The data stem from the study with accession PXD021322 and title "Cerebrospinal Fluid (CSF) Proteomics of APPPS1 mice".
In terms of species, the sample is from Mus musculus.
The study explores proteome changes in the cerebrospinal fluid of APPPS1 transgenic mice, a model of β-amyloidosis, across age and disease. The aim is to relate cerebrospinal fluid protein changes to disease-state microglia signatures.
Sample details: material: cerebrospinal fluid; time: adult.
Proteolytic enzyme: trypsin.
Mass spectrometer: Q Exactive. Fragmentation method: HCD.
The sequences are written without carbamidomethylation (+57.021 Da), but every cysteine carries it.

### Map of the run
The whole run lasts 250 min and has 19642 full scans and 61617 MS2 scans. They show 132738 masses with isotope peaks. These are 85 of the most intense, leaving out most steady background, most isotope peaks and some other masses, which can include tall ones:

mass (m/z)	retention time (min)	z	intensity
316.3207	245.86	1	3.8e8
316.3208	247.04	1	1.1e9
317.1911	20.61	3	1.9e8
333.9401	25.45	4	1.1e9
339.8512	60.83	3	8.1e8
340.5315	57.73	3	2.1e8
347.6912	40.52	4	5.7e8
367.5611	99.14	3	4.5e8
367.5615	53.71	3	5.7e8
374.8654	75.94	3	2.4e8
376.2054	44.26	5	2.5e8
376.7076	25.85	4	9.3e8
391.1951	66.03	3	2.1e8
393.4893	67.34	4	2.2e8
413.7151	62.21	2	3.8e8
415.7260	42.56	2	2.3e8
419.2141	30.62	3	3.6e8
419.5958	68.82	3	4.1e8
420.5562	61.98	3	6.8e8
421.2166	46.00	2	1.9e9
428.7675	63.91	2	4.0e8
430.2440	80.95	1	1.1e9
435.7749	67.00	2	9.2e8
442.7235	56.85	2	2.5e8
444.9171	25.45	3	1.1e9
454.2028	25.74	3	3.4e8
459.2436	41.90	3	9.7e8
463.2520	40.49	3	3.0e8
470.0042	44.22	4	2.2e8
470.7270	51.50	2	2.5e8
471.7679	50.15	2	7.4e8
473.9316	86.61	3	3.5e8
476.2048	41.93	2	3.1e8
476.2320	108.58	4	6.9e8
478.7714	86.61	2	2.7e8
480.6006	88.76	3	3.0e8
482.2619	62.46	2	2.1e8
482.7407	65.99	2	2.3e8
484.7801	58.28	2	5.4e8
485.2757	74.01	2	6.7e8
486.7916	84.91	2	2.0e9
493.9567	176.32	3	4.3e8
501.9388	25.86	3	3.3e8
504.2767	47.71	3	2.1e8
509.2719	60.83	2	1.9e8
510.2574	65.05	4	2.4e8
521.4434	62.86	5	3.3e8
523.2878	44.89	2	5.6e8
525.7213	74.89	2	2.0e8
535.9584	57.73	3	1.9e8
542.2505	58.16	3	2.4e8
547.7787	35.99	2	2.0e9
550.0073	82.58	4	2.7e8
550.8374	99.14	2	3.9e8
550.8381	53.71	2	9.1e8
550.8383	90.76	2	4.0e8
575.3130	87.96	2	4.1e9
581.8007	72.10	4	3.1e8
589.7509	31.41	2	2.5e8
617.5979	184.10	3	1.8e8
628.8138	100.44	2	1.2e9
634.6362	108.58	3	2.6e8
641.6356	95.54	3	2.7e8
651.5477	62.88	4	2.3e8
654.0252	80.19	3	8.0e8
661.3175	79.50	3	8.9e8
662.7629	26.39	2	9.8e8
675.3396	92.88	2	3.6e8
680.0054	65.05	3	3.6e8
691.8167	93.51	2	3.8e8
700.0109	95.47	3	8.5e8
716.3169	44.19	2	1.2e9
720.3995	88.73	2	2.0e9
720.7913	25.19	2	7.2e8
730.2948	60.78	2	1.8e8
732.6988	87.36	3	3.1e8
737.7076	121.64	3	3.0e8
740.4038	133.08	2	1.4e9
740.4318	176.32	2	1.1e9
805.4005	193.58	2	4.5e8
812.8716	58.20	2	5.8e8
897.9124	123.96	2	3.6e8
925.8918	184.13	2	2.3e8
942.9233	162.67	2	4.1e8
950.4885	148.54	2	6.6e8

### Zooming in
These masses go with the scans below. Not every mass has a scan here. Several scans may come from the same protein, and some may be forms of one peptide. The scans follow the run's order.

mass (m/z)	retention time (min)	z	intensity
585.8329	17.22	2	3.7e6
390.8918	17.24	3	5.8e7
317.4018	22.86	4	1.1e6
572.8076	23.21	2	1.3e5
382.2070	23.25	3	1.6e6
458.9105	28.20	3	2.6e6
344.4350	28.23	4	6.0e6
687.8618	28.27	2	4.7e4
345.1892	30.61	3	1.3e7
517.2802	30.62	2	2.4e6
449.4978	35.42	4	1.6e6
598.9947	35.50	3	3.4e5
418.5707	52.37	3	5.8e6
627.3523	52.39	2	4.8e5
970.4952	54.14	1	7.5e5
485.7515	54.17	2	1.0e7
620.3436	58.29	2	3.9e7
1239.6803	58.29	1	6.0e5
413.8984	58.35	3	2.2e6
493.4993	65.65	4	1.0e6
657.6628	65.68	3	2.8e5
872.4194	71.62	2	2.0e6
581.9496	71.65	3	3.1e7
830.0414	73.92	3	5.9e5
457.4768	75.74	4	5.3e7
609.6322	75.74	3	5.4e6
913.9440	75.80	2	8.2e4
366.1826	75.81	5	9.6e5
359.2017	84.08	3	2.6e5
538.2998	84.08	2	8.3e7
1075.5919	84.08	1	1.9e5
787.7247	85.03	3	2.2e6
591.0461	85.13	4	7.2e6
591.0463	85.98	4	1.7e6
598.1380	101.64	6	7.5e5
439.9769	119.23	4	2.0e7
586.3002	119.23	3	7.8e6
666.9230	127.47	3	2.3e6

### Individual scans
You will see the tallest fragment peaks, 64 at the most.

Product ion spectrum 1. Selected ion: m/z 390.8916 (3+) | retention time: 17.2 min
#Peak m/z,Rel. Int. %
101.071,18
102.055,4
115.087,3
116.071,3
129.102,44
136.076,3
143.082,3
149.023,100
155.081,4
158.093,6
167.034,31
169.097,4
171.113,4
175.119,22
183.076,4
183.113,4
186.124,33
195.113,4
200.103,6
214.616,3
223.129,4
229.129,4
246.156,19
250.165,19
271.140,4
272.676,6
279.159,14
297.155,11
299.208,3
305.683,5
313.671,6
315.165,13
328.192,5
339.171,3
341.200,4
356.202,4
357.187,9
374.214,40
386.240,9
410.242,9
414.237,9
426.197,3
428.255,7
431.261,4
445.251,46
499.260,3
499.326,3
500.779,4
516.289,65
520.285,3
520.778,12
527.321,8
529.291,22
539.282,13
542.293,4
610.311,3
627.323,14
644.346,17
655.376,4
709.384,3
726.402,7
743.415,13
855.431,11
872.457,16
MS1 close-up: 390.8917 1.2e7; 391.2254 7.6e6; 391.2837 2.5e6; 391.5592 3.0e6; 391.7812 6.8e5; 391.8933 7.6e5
Likeliest peptide: LGKEVQAAQAR (secure)
From: Apolipoprotein E (Apoe, P08226)
What each peak is:
175.119: y1
246.156: y2
374.214: y3
445.251: y4
223.129: y4++
516.289: y5
644.346: y6
743.415: y7
872.457: y8
500.779: y9++
529.291: y10++
171.113: b2
299.208: b3
428.255: b4
527.321: b5
655.376: b6
328.192: b6++
158.093: y1-NH3
229.129: y2-NH3
356.202: y3-H2O
357.187: y3-NH3
214.616: y4-NH3++
499.260: y5-NH3
627.323: y6-NH3
855.431: y8-NH3
520.285: y10-H2O++
520.778: y10-NH3++
410.242: b4-H2O
709.384: b7-NH3
499.326: a5
115.087: int. AA-CO
143.082: int. AA
186.124: int. GK
200.103: int. QA
271.140: int. QAA
297.155: int. GKE-H2O
315.165: int. GKE
414.237: int. GKEV
101.071: immonium Q
102.055: immonium E

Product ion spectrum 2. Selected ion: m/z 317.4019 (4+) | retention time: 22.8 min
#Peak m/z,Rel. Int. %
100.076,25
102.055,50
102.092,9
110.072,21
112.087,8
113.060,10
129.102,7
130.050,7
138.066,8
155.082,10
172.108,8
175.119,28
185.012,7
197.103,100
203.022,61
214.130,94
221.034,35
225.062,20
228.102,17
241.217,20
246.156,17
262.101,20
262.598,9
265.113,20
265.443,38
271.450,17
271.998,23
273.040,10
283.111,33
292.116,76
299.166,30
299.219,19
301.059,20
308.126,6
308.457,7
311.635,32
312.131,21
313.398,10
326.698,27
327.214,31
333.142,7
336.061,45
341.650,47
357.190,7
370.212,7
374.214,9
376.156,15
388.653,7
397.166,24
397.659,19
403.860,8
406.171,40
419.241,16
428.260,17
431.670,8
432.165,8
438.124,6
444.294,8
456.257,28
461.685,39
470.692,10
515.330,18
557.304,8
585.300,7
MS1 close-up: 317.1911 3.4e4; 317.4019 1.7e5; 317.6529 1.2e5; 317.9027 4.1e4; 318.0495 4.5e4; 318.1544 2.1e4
Likeliest peptide: no reliable match

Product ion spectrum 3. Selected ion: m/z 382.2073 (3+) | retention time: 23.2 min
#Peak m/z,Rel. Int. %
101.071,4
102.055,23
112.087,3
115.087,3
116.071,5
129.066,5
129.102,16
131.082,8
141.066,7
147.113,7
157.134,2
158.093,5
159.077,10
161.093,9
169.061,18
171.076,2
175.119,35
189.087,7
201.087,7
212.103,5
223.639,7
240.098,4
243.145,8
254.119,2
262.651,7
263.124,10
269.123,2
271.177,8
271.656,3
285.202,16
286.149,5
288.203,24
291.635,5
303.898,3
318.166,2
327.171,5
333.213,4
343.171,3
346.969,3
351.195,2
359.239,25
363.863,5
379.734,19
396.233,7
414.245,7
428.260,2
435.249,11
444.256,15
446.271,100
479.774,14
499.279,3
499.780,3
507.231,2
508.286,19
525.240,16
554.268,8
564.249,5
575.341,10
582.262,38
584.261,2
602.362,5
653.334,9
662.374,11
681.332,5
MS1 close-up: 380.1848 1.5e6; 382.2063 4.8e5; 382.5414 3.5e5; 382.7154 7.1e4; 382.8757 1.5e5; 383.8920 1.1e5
Likeliest peptide: EGAERGVSAIR (secure)
From: Apolipoprotein E (Apoe, P08226)
What each peak is:
175.119: y1
288.203: y2
359.239: y3
446.271: y4
223.639: y4++
602.362: y6
379.734: y7++
444.256: y8++
479.774: y9++
508.286: y10++
158.093: y1-NH3
271.177: y2-NH3
428.260: y4-H2O
435.249: y8-H2O++
499.279: y10-H2O++
169.061: b2-H2O
240.098: b3-H2O
525.240: b5-H2O
263.124: b5-H2O++
582.262: b6-H2O
291.635: b6-H2O++
681.332: b7-H2O
102.055: a1
159.077: a2
101.071: int. GA-CO
129.066: int. GA
201.087: int. AE
286.149: int. ER
343.171: int. ERG
112.087: immonium R-NH3
499.780: y10-H2O++ M+1

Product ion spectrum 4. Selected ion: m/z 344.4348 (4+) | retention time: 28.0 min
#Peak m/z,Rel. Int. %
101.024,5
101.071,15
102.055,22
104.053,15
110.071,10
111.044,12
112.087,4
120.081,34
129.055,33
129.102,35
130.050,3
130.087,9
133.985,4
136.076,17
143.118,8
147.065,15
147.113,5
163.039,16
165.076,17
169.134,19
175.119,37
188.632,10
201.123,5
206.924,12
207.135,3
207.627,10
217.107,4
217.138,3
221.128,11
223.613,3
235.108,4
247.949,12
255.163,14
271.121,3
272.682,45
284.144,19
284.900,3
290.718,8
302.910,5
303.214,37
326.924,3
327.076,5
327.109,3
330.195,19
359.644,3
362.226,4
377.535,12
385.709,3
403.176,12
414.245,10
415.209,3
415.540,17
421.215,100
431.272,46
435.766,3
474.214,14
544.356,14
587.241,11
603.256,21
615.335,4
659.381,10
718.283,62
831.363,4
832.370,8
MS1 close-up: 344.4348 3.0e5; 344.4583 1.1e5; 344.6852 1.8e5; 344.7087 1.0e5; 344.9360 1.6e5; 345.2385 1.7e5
Likeliest peptide: LMRDAEDLQKR (secure)
From: Apolipoprotein E (Apoe, P08226)
What each peak is:
175.119: y1
303.214: y2
431.272: y3
544.356: y4
272.682: y4++
659.381: y5
330.195: y5++
377.535: y9+++
421.215: y10+++
201.123: b3++
831.363: b7
414.245: y3-NH3
207.627: y3-NH3++
385.709: y6-H2O++
217.138: a2
403.176: int. MRD
474.214: int. MRDA
101.071: immonium Q
102.055: immonium E
104.053: immonium M
112.087: immonium R-NH3

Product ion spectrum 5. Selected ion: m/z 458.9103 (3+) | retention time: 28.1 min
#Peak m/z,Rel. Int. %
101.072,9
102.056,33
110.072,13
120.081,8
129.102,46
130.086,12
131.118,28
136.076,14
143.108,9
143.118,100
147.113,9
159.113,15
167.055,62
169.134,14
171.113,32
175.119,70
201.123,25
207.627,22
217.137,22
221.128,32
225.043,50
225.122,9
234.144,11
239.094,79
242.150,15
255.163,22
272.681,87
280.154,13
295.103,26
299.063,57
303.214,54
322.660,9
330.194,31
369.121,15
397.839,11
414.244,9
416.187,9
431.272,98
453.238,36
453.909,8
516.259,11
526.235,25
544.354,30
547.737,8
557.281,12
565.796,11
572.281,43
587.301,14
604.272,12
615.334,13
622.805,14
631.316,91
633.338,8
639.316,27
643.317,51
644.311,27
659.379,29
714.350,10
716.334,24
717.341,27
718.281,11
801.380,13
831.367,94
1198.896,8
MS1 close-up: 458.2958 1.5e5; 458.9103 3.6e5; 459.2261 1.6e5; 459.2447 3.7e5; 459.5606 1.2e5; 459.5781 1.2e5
Same neutral mass as scan 4, at another charge and at about the same time. The peaks in common include scan 4's b7, y1, y2, y3, y4, y4++, y5 and y5++.
Likeliest peptide: LMRDAEDLQKR (secure)
From: Apolipoprotein E (Apoe, P08226)
What each peak is:
175.119: y1
303.214: y2
431.272: y3
544.354: y4
272.681: y4++
659.379: y5
330.194: y5++
565.796: y9++
631.316: y10++
201.123: b3++
516.259: b4
587.301: b5
716.334: b6
831.367: b7
416.187: b7++
414.244: y3-NH3
207.627: y3-NH3++
557.281: y9-NH3++
622.805: y10-NH3++
217.137: a2
453.238: precursor-NH3+++
242.150: int. LQ
101.072: immonium Q
102.056: immonium E

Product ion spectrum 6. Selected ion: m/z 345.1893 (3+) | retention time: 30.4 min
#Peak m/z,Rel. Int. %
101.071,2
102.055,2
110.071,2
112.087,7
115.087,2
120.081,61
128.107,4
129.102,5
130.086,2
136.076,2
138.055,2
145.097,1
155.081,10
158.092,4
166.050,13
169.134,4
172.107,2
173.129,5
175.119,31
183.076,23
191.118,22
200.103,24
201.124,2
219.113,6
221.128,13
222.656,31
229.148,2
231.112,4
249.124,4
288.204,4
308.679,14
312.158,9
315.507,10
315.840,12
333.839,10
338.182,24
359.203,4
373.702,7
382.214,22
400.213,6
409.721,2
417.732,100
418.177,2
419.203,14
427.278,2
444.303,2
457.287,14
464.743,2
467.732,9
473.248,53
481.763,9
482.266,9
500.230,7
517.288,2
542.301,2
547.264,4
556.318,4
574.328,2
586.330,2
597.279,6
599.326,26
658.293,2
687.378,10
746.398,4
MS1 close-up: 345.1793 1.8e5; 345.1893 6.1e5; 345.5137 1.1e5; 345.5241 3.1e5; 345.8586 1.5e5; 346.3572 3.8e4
Likeliest peptide: AQAFGDRIR (secure)
From: Apolipoprotein E (Apoe, P08226)
What each peak is:
175.119: y1
288.204: y2
444.303: y3
222.656: y3++
308.679: y5++
382.214: y6++
417.732: y7++
481.763: y8++
200.103: b2
158.092: y1-NH3
427.278: y3-NH3
542.301: y4-NH3
599.326: y5-NH3
746.398: y6-NH3
373.702: y6-NH3++
473.248: y8-NH3++
183.076: b2-NH3
172.107: a2
191.118: int. AF-CO
219.113: int. AF
101.071: immonium Q
112.087: immonium R-NH3
120.081: immonium F
482.266: y8++ M+1

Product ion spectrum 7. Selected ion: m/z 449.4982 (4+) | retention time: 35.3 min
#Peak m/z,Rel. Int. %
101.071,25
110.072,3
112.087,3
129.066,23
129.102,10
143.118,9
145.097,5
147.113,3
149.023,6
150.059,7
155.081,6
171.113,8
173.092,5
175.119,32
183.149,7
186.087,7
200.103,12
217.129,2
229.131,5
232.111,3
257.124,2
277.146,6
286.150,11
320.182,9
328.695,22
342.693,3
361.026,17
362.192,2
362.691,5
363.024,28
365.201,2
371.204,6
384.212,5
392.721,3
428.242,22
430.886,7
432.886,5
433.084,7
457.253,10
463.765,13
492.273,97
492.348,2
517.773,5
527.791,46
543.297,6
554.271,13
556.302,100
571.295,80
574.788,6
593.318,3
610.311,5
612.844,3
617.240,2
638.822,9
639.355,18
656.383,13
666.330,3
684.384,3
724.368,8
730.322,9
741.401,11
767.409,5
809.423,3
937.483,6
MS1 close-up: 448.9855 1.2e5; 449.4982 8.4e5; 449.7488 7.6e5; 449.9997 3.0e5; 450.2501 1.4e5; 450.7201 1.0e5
Likeliest peptide: QRTANLGAGAAQPLRDR (secure)
From: Apolipoprotein E (Apoe, P08226)
What each peak is:
175.119: y1
656.383: y5
328.695: y5++
392.721: y6++
428.242: y7++
463.765: y8++
492.273: y9++
527.791: y10++
556.302: y11++
612.844: y12++
457.253: b4
229.131: b4++
571.295: b5
286.150: b5++
684.384: b6
342.693: b6++
741.401: b7
371.204: b7++
639.355: y5-NH3
320.182: y5-NH3++
767.409: y6-NH3
384.212: y6-NH3++
554.271: b5-NH3
277.146: b5-H2O++
724.368: b7-NH3
362.691: b7-NH3++
610.311: b13-NH3++
101.071: a1
543.297: a5
129.066: int. GA
143.118: int. LG-CO
145.097: int. TA-CO
155.081: int. TA-H2O
171.113: int. LG
173.092: int. TA
186.087: int. AN
200.103: int. AQ
257.124: int. GAGA
112.087: immonium R-NH3

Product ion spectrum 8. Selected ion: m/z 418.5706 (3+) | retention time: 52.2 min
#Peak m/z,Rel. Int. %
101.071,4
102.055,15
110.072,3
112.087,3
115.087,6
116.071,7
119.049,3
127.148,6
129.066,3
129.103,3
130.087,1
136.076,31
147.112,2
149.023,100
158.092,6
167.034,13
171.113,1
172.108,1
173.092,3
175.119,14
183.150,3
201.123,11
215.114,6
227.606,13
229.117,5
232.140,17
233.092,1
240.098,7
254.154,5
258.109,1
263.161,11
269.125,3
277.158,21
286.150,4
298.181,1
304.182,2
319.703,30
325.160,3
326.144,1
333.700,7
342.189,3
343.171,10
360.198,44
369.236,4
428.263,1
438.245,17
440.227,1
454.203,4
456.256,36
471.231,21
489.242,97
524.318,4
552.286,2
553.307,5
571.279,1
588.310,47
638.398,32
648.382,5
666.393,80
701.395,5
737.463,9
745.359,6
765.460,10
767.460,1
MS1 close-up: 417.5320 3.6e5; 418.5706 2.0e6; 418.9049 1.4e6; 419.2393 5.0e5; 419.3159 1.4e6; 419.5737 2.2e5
Likeliest peptide: ERLGPLVEQGR (secure)
From: Apolipoprotein E (Apoe, P08226)
What each peak is:
175.119: y1
232.140: y2
360.198: y3
489.242: y4
588.310: y5
701.395: y6
286.150: b2
456.256: b4
553.307: b5
277.158: b5++
666.393: b6
333.700: b6++
765.460: b7
158.092: y1-NH3
215.114: y2-NH3
342.189: y3-H2O
343.171: y3-NH3
471.231: y4-H2O
571.279: y5-NH3
269.125: b2-NH3
438.245: b4-H2O
648.382: b6-H2O
102.055: a1
428.263: a4
638.398: a6
737.463: a7
171.113: int. LG
201.123: int. VE-CO
229.117: int. VE
240.098: int. EQ-H2O
258.109: int. EQ
101.071: immonium Q
112.087: immonium R-NH3

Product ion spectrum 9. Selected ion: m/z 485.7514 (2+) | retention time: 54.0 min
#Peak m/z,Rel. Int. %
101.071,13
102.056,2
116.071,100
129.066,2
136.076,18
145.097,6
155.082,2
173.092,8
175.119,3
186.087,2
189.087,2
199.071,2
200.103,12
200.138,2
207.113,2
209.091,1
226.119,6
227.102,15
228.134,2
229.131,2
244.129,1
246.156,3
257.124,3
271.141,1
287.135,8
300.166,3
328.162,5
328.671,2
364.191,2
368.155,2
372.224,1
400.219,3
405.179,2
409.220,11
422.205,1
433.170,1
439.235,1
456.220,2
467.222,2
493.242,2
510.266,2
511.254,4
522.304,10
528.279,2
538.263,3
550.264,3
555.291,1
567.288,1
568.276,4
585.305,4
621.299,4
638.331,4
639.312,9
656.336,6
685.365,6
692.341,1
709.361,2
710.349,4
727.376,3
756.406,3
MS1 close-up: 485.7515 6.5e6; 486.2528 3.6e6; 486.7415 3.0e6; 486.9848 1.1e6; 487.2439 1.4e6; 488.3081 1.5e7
Likeliest peptide: TANLGAGAAQP (secure)
From: Apolipoprotein E (Apoe, P08226)
What each peak is:
116.071: y1
244.129: y2
173.092: b2
287.135: b3
400.219: b4
528.279: b6
585.305: b7
656.336: b8
727.376: b9
226.119: y2-H2O
227.102: y2-NH3
155.082: b2-H2O
439.235: b5-H2O
510.266: b6-H2O
511.254: b6-NH3
567.288: b7-H2O
568.276: b7-NH3
638.331: b8-H2O
639.312: b8-NH3
709.361: b9-H2O
710.349: b9-NH3
145.097: a2
372.224: a4
129.066: int. GA
186.087: int. AN
200.103: int. AQ
200.138: int. NL-CO
228.134: int. NL
257.124: int. GAGA
271.141: int. AAQ
328.162: int. GAAQ
101.071: immonium Q

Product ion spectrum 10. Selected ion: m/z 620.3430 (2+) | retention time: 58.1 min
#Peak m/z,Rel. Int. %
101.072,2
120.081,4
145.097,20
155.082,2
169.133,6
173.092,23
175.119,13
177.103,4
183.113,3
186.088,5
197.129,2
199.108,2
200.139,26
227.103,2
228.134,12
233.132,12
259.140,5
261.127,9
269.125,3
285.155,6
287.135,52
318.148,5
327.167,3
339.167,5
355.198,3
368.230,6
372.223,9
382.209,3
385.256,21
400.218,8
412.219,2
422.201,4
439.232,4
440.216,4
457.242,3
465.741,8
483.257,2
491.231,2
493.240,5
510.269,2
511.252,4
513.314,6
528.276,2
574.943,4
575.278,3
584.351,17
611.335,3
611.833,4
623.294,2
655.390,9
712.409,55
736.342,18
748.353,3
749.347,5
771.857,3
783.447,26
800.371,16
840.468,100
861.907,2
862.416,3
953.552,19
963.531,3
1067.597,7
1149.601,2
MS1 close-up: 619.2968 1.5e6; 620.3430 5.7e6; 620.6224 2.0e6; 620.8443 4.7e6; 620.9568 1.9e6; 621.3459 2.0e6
Compared with scan 9, the neutral mass is about 269.18 Da heavier. Recurring here: that scan's b2, b3, b4 and b6. Shifted by that mass: that scan's y1 to 385.256 (y3 here), y2 to 513.314 (y4 here).
Likeliest peptide: TANLGAGAAQPLR (secure)
From: Apolipoprotein E (Apoe, P08226)
What each peak is:
175.119: y1
385.256: y3
513.314: y4
584.351: y5
655.390: y6
712.409: y7
783.447: y8
840.468: y9
953.552: y10
1067.597: y11
173.092: b2
287.135: b3
400.218: b4
457.242: b5
528.276: b6
368.230: y3-NH3
155.082: b2-H2O
269.125: b3-H2O
382.209: b4-H2O
439.232: b5-H2O
440.216: b5-NH3
510.269: b6-H2O
511.252: b6-NH3
145.097: a2
259.140: a3
372.223: a4
611.335: precursor-H2O++
611.833: precursor-NH3++
186.088: int. AN
200.139: int. NL-CO
228.134: int. NL
285.155: int. NLG
101.072: immonium Q

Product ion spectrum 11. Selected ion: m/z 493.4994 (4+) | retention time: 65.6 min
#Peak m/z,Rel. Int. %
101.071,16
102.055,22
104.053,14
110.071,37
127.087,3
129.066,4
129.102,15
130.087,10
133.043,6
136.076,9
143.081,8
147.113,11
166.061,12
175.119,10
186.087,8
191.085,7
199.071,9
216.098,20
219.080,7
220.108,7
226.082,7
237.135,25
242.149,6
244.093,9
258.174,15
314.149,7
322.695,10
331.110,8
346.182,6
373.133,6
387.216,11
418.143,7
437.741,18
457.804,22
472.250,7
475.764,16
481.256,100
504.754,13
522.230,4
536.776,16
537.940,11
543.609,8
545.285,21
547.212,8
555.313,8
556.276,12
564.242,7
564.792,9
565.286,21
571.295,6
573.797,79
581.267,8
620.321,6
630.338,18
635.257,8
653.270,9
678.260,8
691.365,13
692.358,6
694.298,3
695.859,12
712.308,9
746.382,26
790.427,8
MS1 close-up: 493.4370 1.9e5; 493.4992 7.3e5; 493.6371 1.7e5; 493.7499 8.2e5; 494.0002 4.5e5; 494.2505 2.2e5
Likeliest peptide: NEVHTMLGQSTEEIRAR (secure)
From: Apolipoprotein E (Apoe, P08226)
What each peak is:
175.119: y1
258.174: y4++
322.695: y5++
387.216: y6++
437.741: y7++
481.256: y8++
545.285: y9++
573.797: y10++
630.338: y11++
695.859: y12++
746.382: y13++
543.609: y14+++
244.093: b2
581.267: b5
712.308: b6
472.250: y8-H2O++
536.776: y9-NH3++
564.792: y10-H2O++
565.286: y10-NH3++
226.082: b2-H2O
564.242: b5-NH3
694.298: b6-H2O
216.098: a2
186.087: int. GQ
237.135: int. VH
346.182: int. TML
101.071: immonium Q
102.055: immonium E
104.053: immonium M
110.071: immonium H

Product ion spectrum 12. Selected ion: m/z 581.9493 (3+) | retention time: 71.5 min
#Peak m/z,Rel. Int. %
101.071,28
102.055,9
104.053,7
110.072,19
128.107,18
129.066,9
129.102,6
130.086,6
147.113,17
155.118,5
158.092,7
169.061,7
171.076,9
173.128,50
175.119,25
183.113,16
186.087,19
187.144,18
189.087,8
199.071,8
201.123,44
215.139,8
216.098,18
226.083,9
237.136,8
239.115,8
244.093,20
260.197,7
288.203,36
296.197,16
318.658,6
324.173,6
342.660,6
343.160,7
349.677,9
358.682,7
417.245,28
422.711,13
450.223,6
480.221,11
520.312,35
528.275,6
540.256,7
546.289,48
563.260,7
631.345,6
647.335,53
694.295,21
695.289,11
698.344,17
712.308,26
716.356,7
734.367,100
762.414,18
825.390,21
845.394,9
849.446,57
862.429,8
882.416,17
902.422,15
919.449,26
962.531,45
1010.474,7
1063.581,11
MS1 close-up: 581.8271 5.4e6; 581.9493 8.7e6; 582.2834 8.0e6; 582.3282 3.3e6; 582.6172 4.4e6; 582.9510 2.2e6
Compared with scan 11, this peptide measures about 227.14 Da lighter. The peaks in common include that scan's b2, b6 and y1. Moved by the same mass, divided by the ion's charge: that scan's y7++ to 324.173 (y5++ here).
Likeliest peptide: NEVHTMLGQSTEEIR (secure)
From: Apolipoprotein E (Apoe, P08226)
What each peak is:
175.119: y1
288.203: y2
417.245: y3
546.289: y4
647.335: y5
324.173: y5++
734.367: y6
862.429: y7
919.449: y8
244.093: b2
343.160: b3
480.221: b4
712.308: b6
825.390: b7
882.416: b8
1010.474: b9
158.092: y1-NH3
528.275: y4-H2O
716.356: y6-H2O
358.682: y6-H2O++
845.394: y7-NH3
422.711: y7-H2O++
902.422: y8-NH3
226.083: b2-H2O
563.260: b5-H2O
694.295: b6-H2O
695.289: b6-NH3
540.256: b10-H2O++
216.098: a2
171.076: int. ST-H2O
186.087: int. GQ
189.087: int. ST
237.136: int. VH
239.115: int. HT
101.071: immonium Q
102.055: immonium E
104.053: immonium M
110.072: immonium H

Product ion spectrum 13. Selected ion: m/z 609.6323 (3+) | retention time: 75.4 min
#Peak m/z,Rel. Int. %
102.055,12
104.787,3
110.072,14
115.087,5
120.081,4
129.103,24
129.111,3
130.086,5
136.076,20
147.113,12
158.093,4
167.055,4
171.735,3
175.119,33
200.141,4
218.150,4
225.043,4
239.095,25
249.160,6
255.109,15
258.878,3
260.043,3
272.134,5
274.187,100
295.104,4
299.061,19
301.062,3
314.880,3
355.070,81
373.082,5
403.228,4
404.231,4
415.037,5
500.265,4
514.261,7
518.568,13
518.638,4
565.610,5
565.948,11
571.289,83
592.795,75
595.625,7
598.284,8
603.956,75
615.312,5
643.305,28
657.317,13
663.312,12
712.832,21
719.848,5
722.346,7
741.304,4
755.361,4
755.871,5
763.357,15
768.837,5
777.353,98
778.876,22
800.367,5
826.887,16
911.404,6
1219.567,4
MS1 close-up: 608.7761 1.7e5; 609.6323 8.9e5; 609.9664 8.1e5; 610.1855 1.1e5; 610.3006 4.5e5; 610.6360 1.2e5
Likeliest peptide: DRLEEVREHMEEVR (secure)
From: Apolipoprotein E (Apoe, P08226)
What each peak is:
175.119: y1
274.187: y2
403.228: y3
663.312: y5
800.367: y6
592.795: y9++
657.317: y10++
571.289: y13+++
272.134: b2
514.261: b4
643.305: b5
712.832: b11++
777.353: b12++
826.887: b13++
158.093: y1-NH3
911.404: y7-H2O
255.109: b2-NH3
768.837: b12-NH3++
615.312: a5
603.956: precursor-NH3+++
102.055: immonium E
110.072: immonium H

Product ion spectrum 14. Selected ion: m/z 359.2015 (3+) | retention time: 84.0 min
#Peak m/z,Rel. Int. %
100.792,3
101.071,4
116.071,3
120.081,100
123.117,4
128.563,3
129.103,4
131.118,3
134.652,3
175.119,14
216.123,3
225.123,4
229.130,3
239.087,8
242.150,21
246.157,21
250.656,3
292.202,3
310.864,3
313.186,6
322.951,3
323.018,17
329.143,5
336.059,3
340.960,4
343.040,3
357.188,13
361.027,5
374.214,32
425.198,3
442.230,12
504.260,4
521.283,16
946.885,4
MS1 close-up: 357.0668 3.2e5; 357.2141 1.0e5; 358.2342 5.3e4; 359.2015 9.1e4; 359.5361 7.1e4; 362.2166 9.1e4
Likeliest peptide: LQAEIFQAR (secure)
From: Apolipoprotein E (Apoe, P08226)
What each peak is:
175.119: y1
246.157: y2
374.214: y3
521.283: y4
242.150: b2
313.186: b3
442.230: b4
229.130: y2-NH3
357.188: y3-NH3
504.260: y4-NH3
225.123: b2-NH3
101.071: immonium Q
120.081: immonium F

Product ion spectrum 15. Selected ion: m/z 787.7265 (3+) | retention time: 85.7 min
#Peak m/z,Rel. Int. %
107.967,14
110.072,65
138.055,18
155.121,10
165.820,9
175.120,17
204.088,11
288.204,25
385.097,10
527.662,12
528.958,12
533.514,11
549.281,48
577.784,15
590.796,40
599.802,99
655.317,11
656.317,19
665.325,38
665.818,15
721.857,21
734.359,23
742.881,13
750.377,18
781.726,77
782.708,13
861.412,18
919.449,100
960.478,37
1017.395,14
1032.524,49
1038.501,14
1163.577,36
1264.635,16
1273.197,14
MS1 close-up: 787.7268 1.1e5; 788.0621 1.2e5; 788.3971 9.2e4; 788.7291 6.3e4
Against scan 12, this peptide measures about 617.33 Da heavier. The peaks in common include scan 12's y1, y2, y6 and y8. Moved by the same mass: that scan's b2 to 861.412 (b7 here), b3 to 960.478 (b8 here).
Likeliest peptide: LGQYRNEVHTMLGQSTEEIR (secure)
From: Apolipoprotein E (Apoe, P08226)
What each peak is:
175.120: y1
288.204: y2
734.359: y6
919.449: y8
1032.524: y9
1163.577: y10
1264.635: y11
861.412: b7
960.478: b8
549.281: b9++
599.802: b10++
665.325: b11++
721.857: b12++
750.377: b13++
590.796: b10-H2O++
656.317: b11-H2O++
781.726: precursor-H2O+++
110.072: immonium H

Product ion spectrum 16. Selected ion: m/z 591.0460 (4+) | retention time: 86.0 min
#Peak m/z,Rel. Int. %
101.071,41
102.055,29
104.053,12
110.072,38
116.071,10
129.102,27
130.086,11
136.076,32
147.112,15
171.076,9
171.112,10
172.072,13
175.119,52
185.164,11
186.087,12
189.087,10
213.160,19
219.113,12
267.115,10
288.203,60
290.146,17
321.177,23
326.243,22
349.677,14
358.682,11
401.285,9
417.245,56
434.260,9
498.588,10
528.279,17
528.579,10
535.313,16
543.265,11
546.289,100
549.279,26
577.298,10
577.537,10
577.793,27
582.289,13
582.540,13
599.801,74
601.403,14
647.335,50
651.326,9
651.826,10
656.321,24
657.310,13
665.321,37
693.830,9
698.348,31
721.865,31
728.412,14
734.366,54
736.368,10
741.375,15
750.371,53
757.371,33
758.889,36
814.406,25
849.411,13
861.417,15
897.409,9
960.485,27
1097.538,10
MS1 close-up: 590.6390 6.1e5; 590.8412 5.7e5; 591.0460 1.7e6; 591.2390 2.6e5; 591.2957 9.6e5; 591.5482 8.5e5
The same neutral mass as scan 15, in a different charge state and at about the same time. Recurring here: scan 15's b9++, b10++, b11++, b12++, b13++, y1, y2 and y6.
Likeliest peptide: LGQYRNEVHTMLGQSTEEIR (secure)
From: Apolipoprotein E (Apoe, P08226)
What each peak is:
175.119: y1
288.203: y2
417.245: y3
546.289: y4
647.335: y5
734.366: y6
582.289: y10++
171.112: b2
861.417: b7
960.485: b8
1097.538: b9
549.279: b9++
599.801: b10++
665.321: b11++
721.865: b12++
750.371: b13++
814.406: b14++
543.265: b14+++
528.279: y4-H2O
358.682: y6-H2O++
656.321: b11-H2O++
741.375: b13-H2O++
849.411: b15-NH3++
171.076: int. ST-H2O
186.087: int. GQ
189.087: int. ST
101.071: immonium Q
102.055: immonium E
104.053: immonium M
110.072: immonium H
136.076: immonium Y

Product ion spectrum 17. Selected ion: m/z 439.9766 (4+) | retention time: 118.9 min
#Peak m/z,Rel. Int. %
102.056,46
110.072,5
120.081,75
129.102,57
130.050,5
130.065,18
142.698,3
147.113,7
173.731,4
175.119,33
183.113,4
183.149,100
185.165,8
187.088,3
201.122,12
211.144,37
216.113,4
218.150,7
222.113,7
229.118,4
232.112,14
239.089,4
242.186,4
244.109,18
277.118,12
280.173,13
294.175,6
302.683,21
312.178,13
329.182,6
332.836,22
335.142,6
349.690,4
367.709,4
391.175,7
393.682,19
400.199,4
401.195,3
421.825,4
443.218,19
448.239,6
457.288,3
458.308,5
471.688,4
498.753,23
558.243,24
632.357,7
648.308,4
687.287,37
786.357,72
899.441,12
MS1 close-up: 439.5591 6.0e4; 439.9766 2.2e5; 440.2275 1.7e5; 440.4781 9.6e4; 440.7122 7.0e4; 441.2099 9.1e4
Likeliest peptide: LKGWFEPIVEDMHR (secure)
From: Apolipoprotein E (Apoe, P08226)
What each peak is:
175.119: y1
312.178: y2
443.218: y3
222.113: y3++
558.243: y4
687.287: y5
786.357: y6
393.682: y6++
899.441: y7
498.753: y8++
332.836: y8+++
242.186: b2
632.357: b5
335.142: y5-H2O++
183.149: int. PI-CO
201.122: int. VE-CO
211.144: int. PI
216.113: int. GW-CO
229.118: int. VE
244.109: int. GW
277.118: int. FE
391.175: int. GWF
102.056: immonium E
110.072: immonium H
120.081: immonium F

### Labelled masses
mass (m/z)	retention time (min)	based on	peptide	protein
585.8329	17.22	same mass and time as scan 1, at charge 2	LGKEVQAAQAR	Apoe
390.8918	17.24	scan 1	LGKEVQAAQAR	Apoe
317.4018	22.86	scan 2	unknown	-
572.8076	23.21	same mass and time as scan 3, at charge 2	EGAERGVSAIR	Apoe
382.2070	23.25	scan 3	EGAERGVSAIR	Apoe
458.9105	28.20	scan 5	LMRDAEDLQKR	Apoe
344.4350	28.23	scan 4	LMRDAEDLQKR	Apoe
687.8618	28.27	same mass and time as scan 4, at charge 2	LMRDAEDLQKR	Apoe
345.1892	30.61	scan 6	AQAFGDRIR	Apoe
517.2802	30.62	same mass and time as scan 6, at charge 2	AQAFGDRIR	Apoe
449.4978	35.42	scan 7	QRTANLGAGAAQPLRDR	Apoe
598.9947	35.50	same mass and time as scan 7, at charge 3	QRTANLGAGAAQPLRDR	Apoe
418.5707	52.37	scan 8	ERLGPLVEQGR	Apoe
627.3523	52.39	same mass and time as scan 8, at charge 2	ERLGPLVEQGR	Apoe
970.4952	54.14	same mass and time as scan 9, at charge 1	TANLGAGAAQP	Apoe
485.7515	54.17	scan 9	TANLGAGAAQP	Apoe
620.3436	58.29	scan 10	TANLGAGAAQPLR	Apoe
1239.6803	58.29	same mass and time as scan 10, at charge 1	TANLGAGAAQPLR	Apoe
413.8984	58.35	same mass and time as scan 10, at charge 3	TANLGAGAAQPLR	Apoe
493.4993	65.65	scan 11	NEVHTMLGQSTEEIRAR	Apoe
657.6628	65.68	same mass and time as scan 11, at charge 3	NEVHTMLGQSTEEIRAR	Apoe
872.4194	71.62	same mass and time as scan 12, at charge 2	NEVHTMLGQSTEEIR	Apoe
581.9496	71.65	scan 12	NEVHTMLGQSTEEIR	Apoe
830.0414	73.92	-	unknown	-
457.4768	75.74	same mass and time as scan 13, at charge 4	DRLEEVREHMEEVR	Apoe
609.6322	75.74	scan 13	DRLEEVREHMEEVR	Apoe
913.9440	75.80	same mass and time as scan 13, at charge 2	DRLEEVREHMEEVR	Apoe
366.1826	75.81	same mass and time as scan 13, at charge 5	DRLEEVREHMEEVR	Apoe
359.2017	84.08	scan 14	LQAEIFQAR	Apoe
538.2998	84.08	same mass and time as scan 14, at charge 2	LQAEIFQAR	Apoe
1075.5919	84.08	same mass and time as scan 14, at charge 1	LQAEIFQAR	Apoe
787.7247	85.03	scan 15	LGQYRNEVHTMLGQSTEEIR	Apoe
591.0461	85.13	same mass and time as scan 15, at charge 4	LGQYRNEVHTMLGQSTEEIR	Apoe
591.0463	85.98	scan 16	LGQYRNEVHTMLGQSTEEIR	Apoe
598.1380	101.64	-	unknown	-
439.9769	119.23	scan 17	LKGWFEPIVEDMHR	Apoe
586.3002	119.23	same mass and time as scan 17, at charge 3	LKGWFEPIVEDMHR	Apoe
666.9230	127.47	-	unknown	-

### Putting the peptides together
- Scans 1, 3, 4, 5, 6, 7, 8, 9, 10, 11, 12, 13, 14, 15, 16 and 17: 14 peptides of Apolipoprotein E (Apoe, P08226). These scans cover residues 103-113, 125-146, 158-168, 178-225, 237-250 and 262-284 of its 311 residues.